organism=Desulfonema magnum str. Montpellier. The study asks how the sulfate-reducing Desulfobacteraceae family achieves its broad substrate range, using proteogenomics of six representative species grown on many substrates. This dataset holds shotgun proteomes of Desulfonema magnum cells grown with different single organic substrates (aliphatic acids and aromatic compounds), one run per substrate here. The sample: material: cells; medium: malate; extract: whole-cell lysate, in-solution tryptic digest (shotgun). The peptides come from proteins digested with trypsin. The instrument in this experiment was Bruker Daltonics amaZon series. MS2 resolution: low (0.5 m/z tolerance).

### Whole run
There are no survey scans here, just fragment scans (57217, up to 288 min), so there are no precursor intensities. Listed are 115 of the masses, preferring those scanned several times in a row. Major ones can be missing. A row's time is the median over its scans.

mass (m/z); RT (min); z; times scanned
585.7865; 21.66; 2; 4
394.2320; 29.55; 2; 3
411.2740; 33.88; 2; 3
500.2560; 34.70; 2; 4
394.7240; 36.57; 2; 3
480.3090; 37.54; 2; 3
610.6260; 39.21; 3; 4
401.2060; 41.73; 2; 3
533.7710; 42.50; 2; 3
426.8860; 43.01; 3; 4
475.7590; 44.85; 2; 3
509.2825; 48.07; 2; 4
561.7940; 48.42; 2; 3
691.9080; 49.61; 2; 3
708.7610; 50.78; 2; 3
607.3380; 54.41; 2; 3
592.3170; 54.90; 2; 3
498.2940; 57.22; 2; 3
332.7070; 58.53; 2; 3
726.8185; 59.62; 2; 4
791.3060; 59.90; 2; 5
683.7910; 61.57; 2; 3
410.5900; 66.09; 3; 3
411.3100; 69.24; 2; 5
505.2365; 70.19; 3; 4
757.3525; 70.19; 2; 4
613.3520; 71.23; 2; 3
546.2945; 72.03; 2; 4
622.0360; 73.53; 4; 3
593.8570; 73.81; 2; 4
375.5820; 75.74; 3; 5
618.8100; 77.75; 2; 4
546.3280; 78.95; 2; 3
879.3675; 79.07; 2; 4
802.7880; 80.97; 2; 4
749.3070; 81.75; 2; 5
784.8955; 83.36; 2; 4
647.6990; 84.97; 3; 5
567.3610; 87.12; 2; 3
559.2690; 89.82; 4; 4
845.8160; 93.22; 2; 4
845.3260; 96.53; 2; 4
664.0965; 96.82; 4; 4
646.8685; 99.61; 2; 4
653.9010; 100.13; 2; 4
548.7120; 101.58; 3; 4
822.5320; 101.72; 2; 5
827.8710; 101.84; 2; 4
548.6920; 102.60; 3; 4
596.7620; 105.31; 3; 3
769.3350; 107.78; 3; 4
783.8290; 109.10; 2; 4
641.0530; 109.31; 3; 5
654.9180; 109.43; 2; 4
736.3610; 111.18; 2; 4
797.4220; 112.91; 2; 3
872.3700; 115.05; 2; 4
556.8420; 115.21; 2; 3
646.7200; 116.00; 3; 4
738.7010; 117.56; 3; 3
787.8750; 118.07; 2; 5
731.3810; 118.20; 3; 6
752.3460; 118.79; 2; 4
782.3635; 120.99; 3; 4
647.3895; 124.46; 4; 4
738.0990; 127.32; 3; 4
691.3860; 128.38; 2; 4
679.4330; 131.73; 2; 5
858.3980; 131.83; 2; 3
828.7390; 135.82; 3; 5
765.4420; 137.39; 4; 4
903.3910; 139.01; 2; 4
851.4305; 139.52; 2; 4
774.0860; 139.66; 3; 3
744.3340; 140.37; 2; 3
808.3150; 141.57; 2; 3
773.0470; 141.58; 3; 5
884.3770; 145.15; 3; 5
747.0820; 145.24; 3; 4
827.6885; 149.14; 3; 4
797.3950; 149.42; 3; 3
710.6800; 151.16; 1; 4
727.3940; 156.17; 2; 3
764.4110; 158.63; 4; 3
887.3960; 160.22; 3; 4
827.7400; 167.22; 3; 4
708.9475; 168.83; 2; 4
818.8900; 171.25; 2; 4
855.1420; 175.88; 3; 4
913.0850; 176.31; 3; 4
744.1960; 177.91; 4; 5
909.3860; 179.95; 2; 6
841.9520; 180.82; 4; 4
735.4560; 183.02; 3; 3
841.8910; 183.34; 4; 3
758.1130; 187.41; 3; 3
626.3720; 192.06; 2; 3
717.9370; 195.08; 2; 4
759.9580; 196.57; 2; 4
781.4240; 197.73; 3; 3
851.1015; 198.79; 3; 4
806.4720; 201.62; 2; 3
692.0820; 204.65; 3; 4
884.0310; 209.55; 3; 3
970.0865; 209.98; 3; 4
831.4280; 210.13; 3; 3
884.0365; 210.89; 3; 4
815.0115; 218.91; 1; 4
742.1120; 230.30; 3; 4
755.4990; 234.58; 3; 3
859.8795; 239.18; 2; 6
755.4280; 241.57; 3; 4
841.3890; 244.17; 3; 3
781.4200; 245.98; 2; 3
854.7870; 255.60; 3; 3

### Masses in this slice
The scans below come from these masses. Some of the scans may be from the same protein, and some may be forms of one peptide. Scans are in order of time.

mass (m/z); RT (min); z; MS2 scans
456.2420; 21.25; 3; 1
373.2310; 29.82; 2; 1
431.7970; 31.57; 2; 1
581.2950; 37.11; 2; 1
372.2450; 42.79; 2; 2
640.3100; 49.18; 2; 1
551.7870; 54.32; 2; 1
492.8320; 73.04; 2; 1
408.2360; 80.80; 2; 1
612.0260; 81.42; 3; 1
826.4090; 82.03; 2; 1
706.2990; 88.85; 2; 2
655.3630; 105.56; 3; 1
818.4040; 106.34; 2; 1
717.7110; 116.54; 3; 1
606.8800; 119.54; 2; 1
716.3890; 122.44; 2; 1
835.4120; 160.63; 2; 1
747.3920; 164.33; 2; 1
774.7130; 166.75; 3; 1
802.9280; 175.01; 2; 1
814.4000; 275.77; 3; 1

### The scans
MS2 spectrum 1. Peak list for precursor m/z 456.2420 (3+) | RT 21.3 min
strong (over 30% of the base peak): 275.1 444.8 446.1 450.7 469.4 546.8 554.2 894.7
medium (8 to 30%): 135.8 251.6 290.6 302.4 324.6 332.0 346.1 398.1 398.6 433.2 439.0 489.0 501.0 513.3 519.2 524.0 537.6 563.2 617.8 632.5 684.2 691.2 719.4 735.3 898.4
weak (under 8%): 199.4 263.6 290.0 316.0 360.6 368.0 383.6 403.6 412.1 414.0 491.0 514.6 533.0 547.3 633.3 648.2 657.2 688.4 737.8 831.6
Ranking:
1. RLQAYSEDEKK - very strong
What each peak is: 275.1 y2; 519.2 y4; 648.2 y5; 324.6 y5++; 735.3 y6; 898.4 y7; 398.1 b3; 469.4 b4; 632.5 b5; 719.4 b6; 546.8 b9++; 450.7 precursor-H2O+++

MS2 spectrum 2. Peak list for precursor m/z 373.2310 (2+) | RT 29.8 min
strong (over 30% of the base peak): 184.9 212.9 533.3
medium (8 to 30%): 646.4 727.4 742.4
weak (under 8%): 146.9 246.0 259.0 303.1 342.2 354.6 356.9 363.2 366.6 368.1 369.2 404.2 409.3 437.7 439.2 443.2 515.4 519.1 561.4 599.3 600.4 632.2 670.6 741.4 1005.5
Ranking:
1. VLETGVK - very strong
What each peak is: 246.0 y2; 303.1 y3; 404.2 y4; 533.3 y5; 646.4 y6; 212.9 b2; 342.2 b3; 443.2 b4; 599.3 b6; 515.4 y5-H2O

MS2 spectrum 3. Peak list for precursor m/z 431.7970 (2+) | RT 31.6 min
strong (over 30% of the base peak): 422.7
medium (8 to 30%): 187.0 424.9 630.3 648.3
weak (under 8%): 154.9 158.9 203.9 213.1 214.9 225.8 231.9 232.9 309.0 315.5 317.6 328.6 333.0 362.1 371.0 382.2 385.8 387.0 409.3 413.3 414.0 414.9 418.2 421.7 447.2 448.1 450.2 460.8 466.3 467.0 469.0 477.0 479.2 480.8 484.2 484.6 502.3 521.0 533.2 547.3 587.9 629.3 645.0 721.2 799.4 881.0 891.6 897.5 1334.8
Ranking: unassigned

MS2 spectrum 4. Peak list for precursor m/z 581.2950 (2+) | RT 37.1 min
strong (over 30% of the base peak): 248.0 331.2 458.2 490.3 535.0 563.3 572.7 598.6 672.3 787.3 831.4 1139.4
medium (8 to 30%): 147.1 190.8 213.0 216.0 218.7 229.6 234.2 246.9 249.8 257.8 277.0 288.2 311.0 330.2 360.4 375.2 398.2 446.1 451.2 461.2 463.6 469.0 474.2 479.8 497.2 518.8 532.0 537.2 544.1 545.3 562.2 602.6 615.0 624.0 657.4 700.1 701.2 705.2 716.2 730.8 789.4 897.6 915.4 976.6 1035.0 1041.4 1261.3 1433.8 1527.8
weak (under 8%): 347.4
Ranking:
1. VFKDPEDPSK - very strong
What each peak is: 147.1 y1; 234.2 y2; 331.2 y3; 446.1 y4; 288.2 y5++; 672.3 y6; 787.3 y7; 915.4 y8; 458.2 y8++; 532.0 y9++; 375.2 b3; 490.3 b4; 716.2 b6; 831.4 b7; 347.4 a3; 572.7 precursor-H2O++

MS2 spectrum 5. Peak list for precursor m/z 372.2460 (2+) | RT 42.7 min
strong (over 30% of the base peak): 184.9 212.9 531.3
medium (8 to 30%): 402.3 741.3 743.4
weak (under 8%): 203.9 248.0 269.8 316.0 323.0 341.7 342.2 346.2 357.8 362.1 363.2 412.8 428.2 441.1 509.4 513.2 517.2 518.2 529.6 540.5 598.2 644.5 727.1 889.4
Ranking:
1. VIEVVGK - very strong
What each peak is: 402.3 y4; 531.3 y5; 644.5 y6; 323.0 y6++; 212.9 b2; 342.2 b3; 540.5 b5; 184.9 a2

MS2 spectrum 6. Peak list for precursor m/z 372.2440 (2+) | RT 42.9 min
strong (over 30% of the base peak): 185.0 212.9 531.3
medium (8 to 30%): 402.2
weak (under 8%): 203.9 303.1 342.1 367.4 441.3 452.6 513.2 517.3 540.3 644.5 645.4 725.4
The same precursor as scan 5 and at about the same time. Shared peaks include that scan's b3, b5, y4, y5 and y6.
Ranking:
1. VIEVVGK - very strong
What each peak is: 203.9 y2; 303.1 y3; 402.2 y4; 531.3 y5; 644.5 y6; 342.1 b3; 441.3 b4; 540.3 b5; 513.2 y5-H2O; 185.0 a2

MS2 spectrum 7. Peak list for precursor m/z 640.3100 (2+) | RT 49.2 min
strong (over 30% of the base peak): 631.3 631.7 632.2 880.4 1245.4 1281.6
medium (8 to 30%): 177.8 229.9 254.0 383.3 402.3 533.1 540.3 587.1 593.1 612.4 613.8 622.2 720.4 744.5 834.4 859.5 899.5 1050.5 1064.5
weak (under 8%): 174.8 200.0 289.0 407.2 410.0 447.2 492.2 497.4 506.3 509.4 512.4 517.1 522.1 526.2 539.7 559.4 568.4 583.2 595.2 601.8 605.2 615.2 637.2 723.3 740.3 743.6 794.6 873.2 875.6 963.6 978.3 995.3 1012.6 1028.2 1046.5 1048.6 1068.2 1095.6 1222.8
Ranking:
1. TQSEIQADMTR - very strong
What each peak is: 407.2 y3; 522.1 y4; 593.1 y5; 834.4 y7; 1050.5 y9; 229.9 b2; 559.4 b5; 873.2 b8; 740.3 b7-H2O; 289.0 a3; 631.3 precursor-H2O++; 632.2 precursor-NH3++

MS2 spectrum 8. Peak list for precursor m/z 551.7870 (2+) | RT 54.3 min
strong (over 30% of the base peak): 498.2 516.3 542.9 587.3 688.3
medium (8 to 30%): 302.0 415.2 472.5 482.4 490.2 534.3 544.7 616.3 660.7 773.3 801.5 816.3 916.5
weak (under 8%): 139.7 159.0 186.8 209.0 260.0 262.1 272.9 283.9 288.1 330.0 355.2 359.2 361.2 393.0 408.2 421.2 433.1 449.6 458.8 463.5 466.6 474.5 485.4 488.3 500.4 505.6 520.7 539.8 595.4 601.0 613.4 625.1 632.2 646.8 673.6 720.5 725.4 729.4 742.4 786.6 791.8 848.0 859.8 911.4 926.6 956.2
Ranking:
1. VSDITPEVSR - very strong
What each peak is: 262.1 y2; 361.2 y3; 490.2 y4; 587.3 y5; 688.3 y6; 801.5 y7; 916.5 y8; 302.0 b3; 415.2 b4; 516.3 b5; 613.4 b6; 742.4 b7; 498.2 b5-H2O; 595.4 b6-H2O; 488.3 a5; 542.9 precursor-H2O++

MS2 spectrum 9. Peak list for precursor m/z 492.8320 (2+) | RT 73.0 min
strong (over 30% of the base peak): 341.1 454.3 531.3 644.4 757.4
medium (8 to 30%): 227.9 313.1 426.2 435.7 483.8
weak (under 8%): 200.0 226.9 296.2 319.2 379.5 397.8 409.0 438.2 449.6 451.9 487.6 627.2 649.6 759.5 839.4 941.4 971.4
Ranking:
1. ARILRDLK - moderate
What each peak is: 531.3 y4; 644.4 y5; 757.4 y6; 379.5 y6++; 341.1 b3; 454.3 b4; 627.2 y5-NH3; 200.0 a2; 313.1 a3; 426.2 a4; 227.9 b4++ or b2; 483.8 precursor-H2O++

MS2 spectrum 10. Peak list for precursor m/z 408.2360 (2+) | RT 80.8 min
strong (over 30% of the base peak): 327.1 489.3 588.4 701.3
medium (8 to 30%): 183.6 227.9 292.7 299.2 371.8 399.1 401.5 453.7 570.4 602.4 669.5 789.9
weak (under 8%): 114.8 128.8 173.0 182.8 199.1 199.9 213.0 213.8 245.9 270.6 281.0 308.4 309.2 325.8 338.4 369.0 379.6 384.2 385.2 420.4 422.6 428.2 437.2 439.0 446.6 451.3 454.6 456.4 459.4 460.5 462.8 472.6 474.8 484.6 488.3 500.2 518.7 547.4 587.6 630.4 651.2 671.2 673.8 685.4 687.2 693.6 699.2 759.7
Ranking:
1. GGLVGWVK - very strong
What each peak is: 489.3 y4; 588.4 y5; 701.3 y6; 227.9 b3; 327.1 b4; 570.4 b6; 669.5 b7; 309.2 b4-H2O; 651.2 b7-H2O; 299.2 a4; 399.1 precursor-H2O++

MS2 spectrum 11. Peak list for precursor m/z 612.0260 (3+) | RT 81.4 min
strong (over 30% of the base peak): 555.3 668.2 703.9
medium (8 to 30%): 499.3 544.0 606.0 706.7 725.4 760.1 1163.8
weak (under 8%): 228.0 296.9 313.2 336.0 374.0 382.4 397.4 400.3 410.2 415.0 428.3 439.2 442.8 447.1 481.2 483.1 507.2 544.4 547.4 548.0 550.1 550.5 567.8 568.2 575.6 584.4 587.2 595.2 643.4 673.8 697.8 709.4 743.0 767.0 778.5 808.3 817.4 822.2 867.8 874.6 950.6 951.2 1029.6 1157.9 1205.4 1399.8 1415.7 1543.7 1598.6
Ranking:
1. VSQLALLPQGRPEAAQR - very strong
What each peak is: 442.8 y8++; 555.3 y10++; 668.2 y12++; 703.9 y13++; 760.1 y14++; 499.3 b5; 725.4 b7; 950.6 b9; 1163.8 b11; 544.0 y15-H2O+++; 410.2 b4-H2O; 481.2 b5-H2O; 584.4 a6; 606.0 precursor-H2O+++

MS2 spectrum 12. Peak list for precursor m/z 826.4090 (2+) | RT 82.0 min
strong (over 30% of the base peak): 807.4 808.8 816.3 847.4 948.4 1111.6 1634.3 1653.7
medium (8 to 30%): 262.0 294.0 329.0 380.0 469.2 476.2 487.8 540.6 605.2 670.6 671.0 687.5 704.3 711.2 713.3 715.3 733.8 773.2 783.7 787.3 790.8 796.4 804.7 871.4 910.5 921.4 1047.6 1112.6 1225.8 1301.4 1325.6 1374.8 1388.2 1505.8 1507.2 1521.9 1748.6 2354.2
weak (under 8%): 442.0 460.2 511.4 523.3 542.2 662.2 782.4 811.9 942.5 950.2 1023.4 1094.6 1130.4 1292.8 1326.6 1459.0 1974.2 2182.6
Ranking:
1. VQVTLYTNQEDVDK - very strong
What each peak is: 262.0 y2; 476.2 y4; 605.2 y5; 847.4 y7; 948.4 y8; 1111.6 y9; 1325.6 y11; 713.3 y12++; 704.3 b6; 1047.6 b9; 1505.8 b13; 715.3 y6-H2O; 1094.6 y9-NH3; 523.3 b5-H2O; 687.5 b6-NH3; 787.3 b7-H2O; 1112.6 y9 isotope; 1326.6 y11 isotope

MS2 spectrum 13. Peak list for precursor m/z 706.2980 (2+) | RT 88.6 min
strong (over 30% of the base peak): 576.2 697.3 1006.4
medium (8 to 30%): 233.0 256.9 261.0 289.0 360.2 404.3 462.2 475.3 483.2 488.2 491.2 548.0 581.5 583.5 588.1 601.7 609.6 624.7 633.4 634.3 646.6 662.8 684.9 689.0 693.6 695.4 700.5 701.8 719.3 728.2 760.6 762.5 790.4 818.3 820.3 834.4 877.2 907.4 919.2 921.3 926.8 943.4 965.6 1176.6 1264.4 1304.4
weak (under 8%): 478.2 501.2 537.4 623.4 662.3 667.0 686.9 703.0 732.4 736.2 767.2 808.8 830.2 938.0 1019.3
Ranking:
1. MEVSFVDEADNR - very strong
What each peak is: 404.3 y3; 475.3 y4; 719.3 y6; 965.6 y8; 483.2 y8++; 360.2 b3; 790.4 b7-H2O; 576.2 y10++ or b5-H2O; 697.3 precursor-H2O++

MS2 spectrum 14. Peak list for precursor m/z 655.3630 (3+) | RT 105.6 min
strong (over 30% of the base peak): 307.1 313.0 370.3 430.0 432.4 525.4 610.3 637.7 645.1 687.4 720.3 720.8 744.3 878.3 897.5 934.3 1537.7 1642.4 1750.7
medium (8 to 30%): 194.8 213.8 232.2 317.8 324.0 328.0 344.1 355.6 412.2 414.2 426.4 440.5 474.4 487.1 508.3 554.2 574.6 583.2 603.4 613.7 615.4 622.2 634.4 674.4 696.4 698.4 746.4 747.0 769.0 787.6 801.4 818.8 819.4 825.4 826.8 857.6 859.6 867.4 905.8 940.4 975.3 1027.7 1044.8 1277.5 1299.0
Ranking:
1. VLNVVGRPVDGLGPISQDK with an M+1 precursor - weak
2. VLN[+0.9840]VVGRPVDGLGPISQDK - very weak
What each peak is, assuming the first: 344.1 y6++; 744.3 y7; 857.6 y8; 613.7 y12++; 1537.7 y15; 819.4 y16++; 1750.7 y17; 622.2 y18+++; 934.3 b9; 610.3 b12++; 787.6 b16++; 508.3 b5-NH3; 525.4 b10++ or b5; 554.2 b11++ or a6; 687.4 y6 or b14++; 720.3 y14++ or b7-H2O

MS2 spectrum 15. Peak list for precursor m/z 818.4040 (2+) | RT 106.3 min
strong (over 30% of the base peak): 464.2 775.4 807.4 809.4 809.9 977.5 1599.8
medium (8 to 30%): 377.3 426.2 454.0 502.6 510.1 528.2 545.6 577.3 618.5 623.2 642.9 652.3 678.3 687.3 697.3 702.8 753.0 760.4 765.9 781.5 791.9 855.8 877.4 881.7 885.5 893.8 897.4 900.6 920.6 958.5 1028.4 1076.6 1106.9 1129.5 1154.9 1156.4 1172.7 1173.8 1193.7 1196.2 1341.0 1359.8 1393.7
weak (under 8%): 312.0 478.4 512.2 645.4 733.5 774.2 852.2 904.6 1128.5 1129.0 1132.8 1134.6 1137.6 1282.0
Ranking:
1. IESLSEGIETISTEK - very strong
What each peak is: 377.3 y3; 464.2 y4; 577.3 y5; 678.3 y6; 807.4 y7; 920.6 y8; 977.5 y9; 1193.7 y11; 1393.7 y13; 697.3 y13++; 958.5 b9; 1172.7 b11; 753.0 y14-H2O++; 312.0 b3-H2O; 426.2 b4-NH3; 512.2 b5-H2O; 809.4 precursor-H2O++

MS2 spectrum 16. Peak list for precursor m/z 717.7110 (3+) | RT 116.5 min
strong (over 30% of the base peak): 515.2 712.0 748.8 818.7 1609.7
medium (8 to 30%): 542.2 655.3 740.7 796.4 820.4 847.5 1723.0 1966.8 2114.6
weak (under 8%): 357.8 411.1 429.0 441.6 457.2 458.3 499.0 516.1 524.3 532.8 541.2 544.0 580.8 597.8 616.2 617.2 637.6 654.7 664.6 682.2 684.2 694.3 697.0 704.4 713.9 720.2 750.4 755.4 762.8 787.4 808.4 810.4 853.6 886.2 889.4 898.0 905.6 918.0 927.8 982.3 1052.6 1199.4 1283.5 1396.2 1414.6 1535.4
Ranking:
1. LADEIIGMNLVTHQTGPEGR - very strong
What each peak is: 515.2 y5; 616.2 y6; 982.3 y9; 541.2 y10++; 597.8 y11++; 654.7 y12++; 720.2 y13++; 748.8 y14++; 1609.7 y15; 1723.0 y16; 1966.8 y18; 429.0 b4; 542.2 b5; 655.3 b6; 704.4 b13++; 818.7 b15++; 847.5 b16++; 740.7 y14-NH3++; 796.4 y15-H2O++; 411.1 b4-H2O; 694.3 b7-H2O; 516.1 y5 isotope

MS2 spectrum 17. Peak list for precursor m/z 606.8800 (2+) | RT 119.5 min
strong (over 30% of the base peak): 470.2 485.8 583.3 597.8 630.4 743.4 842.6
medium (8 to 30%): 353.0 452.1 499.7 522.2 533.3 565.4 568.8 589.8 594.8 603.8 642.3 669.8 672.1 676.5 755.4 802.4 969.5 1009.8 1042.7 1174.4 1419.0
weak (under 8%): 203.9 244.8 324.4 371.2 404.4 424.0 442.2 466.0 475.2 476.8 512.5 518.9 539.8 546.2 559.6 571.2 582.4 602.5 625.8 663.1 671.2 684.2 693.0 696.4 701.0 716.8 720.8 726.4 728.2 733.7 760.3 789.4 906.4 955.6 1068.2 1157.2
Ranking:
1. AVSLVLPELSGK - very strong
What each peak is: 404.4 y4; 533.3 y5; 630.4 y6; 743.4 y7; 842.6 y8; 955.6 y9; 1042.7 y10; 522.2 y10++; 371.2 b4; 470.2 b5; 583.3 b6; 726.4 y7-NH3; 565.4 b6-H2O; 597.8 precursor-H2O++

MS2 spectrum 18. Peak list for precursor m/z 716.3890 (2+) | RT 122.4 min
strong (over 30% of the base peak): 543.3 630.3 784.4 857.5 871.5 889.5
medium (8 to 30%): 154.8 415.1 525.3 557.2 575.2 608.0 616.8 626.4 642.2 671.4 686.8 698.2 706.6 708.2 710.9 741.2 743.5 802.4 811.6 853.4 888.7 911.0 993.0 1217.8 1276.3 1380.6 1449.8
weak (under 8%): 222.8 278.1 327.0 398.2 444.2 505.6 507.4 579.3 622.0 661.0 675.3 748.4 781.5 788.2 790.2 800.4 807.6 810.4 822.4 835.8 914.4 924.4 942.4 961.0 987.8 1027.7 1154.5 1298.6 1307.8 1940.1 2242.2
Ranking:
1. EAGFGLNLSPPAMK - very strong
What each peak is: 278.1 y2; 543.3 y5; 630.3 y6; 743.5 y7; 857.5 y8; 1027.7 y10; 616.8 y12++; 575.2 b6; 802.4 b8; 889.5 b9; 1154.5 b12; 525.3 y5-H2O; 444.2 b5-H2O; 557.2 b6-H2O; 671.4 b7-H2O; 784.4 b8-H2O; 871.5 b9-H2O; 708.2 precursor-NH3++

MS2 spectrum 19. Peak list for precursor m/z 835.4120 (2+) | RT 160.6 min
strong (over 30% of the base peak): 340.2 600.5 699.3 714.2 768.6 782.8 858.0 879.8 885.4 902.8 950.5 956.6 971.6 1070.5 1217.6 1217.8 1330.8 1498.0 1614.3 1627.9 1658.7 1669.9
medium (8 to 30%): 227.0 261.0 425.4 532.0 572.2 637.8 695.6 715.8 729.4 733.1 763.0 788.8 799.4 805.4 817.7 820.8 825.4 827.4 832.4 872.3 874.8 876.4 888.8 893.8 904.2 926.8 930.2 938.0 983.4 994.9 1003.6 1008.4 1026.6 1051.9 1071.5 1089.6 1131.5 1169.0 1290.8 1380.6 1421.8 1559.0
Ranking:
1. LPEIFNAADYFVDR - very strong
What each peak is: 699.3 y5; 885.4 y7; 956.6 y8; 1070.5 y9; 1217.6 y10; 1330.8 y11; 340.2 b3; 600.5 b5; 714.2 b6; 971.6 b9; 1380.6 b12; 425.4 a4; 1071.5 y9 isotope

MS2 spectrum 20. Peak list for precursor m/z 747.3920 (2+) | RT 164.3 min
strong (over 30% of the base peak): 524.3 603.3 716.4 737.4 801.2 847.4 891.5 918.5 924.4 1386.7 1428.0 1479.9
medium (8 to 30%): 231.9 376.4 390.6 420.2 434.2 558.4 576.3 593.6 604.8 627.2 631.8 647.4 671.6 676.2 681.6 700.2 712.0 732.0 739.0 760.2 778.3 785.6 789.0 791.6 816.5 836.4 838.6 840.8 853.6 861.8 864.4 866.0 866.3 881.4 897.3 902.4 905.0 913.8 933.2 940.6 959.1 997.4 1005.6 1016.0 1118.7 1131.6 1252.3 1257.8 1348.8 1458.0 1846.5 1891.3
Ranking:
1. FLDSLAMIDLVEK - strong
What each peak is: 603.3 y5; 716.4 y6; 847.4 y7; 918.5 y8; 1118.7 y10; 576.3 b5; 647.4 b6; 778.3 b7; 891.5 b8; 558.4 b5-H2O

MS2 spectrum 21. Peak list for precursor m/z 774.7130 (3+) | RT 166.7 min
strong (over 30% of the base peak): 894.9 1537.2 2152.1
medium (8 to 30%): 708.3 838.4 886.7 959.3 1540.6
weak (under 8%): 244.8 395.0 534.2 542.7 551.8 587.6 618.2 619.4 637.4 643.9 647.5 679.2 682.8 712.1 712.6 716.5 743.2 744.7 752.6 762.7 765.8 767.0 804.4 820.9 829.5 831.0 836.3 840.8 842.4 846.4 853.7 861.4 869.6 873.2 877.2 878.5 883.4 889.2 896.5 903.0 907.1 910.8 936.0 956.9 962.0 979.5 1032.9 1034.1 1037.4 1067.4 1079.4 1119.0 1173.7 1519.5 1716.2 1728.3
Ranking:
1. GISFEIMEEIADISSEESHAK - strong
What each peak is: 551.8 y10++; 1173.7 y11; 587.6 y11++; 643.9 y12++; 708.3 y13++; 838.4 y15++; 894.9 y16++; 959.3 y17++; 2152.1 y19; 534.2 b5; 647.5 b6; 829.5 y15-H2O++; 619.4 a6

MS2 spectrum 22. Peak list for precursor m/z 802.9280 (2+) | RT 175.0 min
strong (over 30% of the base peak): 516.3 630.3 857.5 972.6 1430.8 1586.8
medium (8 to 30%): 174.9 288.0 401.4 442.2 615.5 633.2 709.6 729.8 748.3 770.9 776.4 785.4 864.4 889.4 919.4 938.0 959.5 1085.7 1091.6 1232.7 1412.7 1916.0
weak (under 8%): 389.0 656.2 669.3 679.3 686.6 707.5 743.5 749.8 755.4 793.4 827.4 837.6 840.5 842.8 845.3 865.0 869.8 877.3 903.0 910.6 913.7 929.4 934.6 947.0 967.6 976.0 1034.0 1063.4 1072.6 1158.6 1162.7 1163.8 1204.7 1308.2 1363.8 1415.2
Ranking:
1. GSIDFLDNLNDLIR - very strong
What each peak is: 174.9 y1; 288.0 y2; 401.4 y3; 516.3 y4; 630.3 y5; 743.5 y6; 857.5 y7; 972.6 y8; 1085.7 y9; 1232.7 y10; 633.2 b6; 748.3 b7; 1204.7 b11; 1430.8 b13; 840.5 y7-NH3; 615.5 b6-H2O; 845.3 b8-NH3; 1072.6 b10-NH3; 1412.7 b13-H2O

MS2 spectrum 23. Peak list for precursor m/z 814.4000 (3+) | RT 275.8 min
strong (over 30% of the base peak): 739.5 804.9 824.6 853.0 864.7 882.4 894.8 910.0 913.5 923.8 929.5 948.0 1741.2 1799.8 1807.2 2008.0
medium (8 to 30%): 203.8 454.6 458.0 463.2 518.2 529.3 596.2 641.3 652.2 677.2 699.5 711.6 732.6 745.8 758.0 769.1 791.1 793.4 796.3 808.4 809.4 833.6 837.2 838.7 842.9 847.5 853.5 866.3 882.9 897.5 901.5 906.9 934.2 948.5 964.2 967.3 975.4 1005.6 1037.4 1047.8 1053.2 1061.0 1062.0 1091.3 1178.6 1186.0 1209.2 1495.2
Ranking:
1. FGLDIMDGIGSTEMAHIYISNR with an M+1 precursor - strong
What each peak is: 652.2 y5; 711.6 y12++; 796.3 y14++; 824.6 y15++; 882.4 y16++; 948.0 y17++; 2008.0 y18; 1062.0 y19++; 677.2 b6; 838.7 b16++; 894.8 b17++; 1053.2 y19-H2O++; 518.2 a5; 808.4 precursor-H2O+++

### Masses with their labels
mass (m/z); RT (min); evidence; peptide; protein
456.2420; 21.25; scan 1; RLQAYSEDEKK; Oxidoreductase domain-containing protein (A0A975BTD4)
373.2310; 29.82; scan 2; VLETGVK; atpD
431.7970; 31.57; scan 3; unknown; -
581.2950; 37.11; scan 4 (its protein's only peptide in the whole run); VFKDPEDPSK; Glycine betaine/proline betaine transport system, substrate-binding protein (A0A975BIG1) (rests on one peptide)
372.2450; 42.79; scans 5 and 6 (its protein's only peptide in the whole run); VIEVVGK; Dodecin domain-containing protein (A0A975BX52) (rests on one peptide)
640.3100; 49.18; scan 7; TQSEIQADMTR; Concanavalin A-like lectin/glucanases domain-containing protein (A0A975GPV4)
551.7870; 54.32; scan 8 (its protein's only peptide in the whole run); VSDITPEVSR; degP (rests on one peptide)
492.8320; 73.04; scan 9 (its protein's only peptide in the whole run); ARILRDLK (uncertain); Ribonuclease G (A0A975BPD3), if the peptide is right (rests on one peptide)
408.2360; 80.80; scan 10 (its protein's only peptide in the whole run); GGLVGWVK; Rhodanese-like domain-containing protein (A0A975BVK1) (rests on one peptide)
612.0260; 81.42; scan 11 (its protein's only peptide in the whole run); VSQLALLPQGRPEAAQR; sdhB1 (rests on one peptide)
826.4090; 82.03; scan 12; VQVTLYTNQEDVDK; cdhC
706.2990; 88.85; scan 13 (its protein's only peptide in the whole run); MEVSFVDEADNR; Bifunctional purine biosynthesis protein dimain-containing protein (A0A975GKT1) (rests on one peptide)
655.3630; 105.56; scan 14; VLNVVGRPVDGLGPISQDK with an M+1 precursor (only a guess); atpD, if the peptide is right
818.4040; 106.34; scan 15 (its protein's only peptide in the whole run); IESLSEGIETISTEK; PocR domain-containing protein (A0A975BPQ5) (rests on one peptide)
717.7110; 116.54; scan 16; LADEIIGMNLVTHQTGPEGR; sucC2
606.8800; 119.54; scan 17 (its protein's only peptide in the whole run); AVSLVLPELSGK; gap (rests on one peptide)
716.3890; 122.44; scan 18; EAGFGLNLSPPAMK; sucC2
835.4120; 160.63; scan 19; LPEIFNAADYFVDR; bclA
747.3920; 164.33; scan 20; FLDSLAMIDLVEK; SAM-dependent methyltransferase (A0A975BKD0)
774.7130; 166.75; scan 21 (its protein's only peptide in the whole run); GISFEIMEEIADISSEESHAK; Cyclic nucleotide-binding domain-containing protein (A0A975GJY1) (rests on one peptide)
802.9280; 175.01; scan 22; GSIDFLDNLNDLIR; SAM-dependent methyltransferase (A0A975BKD0)
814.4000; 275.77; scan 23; FGLDIMDGIGSTEMAHIYISNR with an M+1 precursor; bclA

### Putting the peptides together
- Scans 16 and 18: 2 peptides of Succinate--CoA ligase [ADP-forming] subunit beta (sucC2, A0A975GQF9). These scans cover residues 72-91 and 162-175 of its 386 residues.
- Scans 19 and 23: 2 peptides of Benzoate-CoA ligase (bclA, A0A975BKL5). These scans cover residues 7-20 and 307-328 of its 515 residues.
- Scans 20 and 22: 2 peptides of SAM-dependent methyltransferase (dnm_030330, A0A975BKD0). These scans cover residues 62-74 and 107-120 of its 341 residues.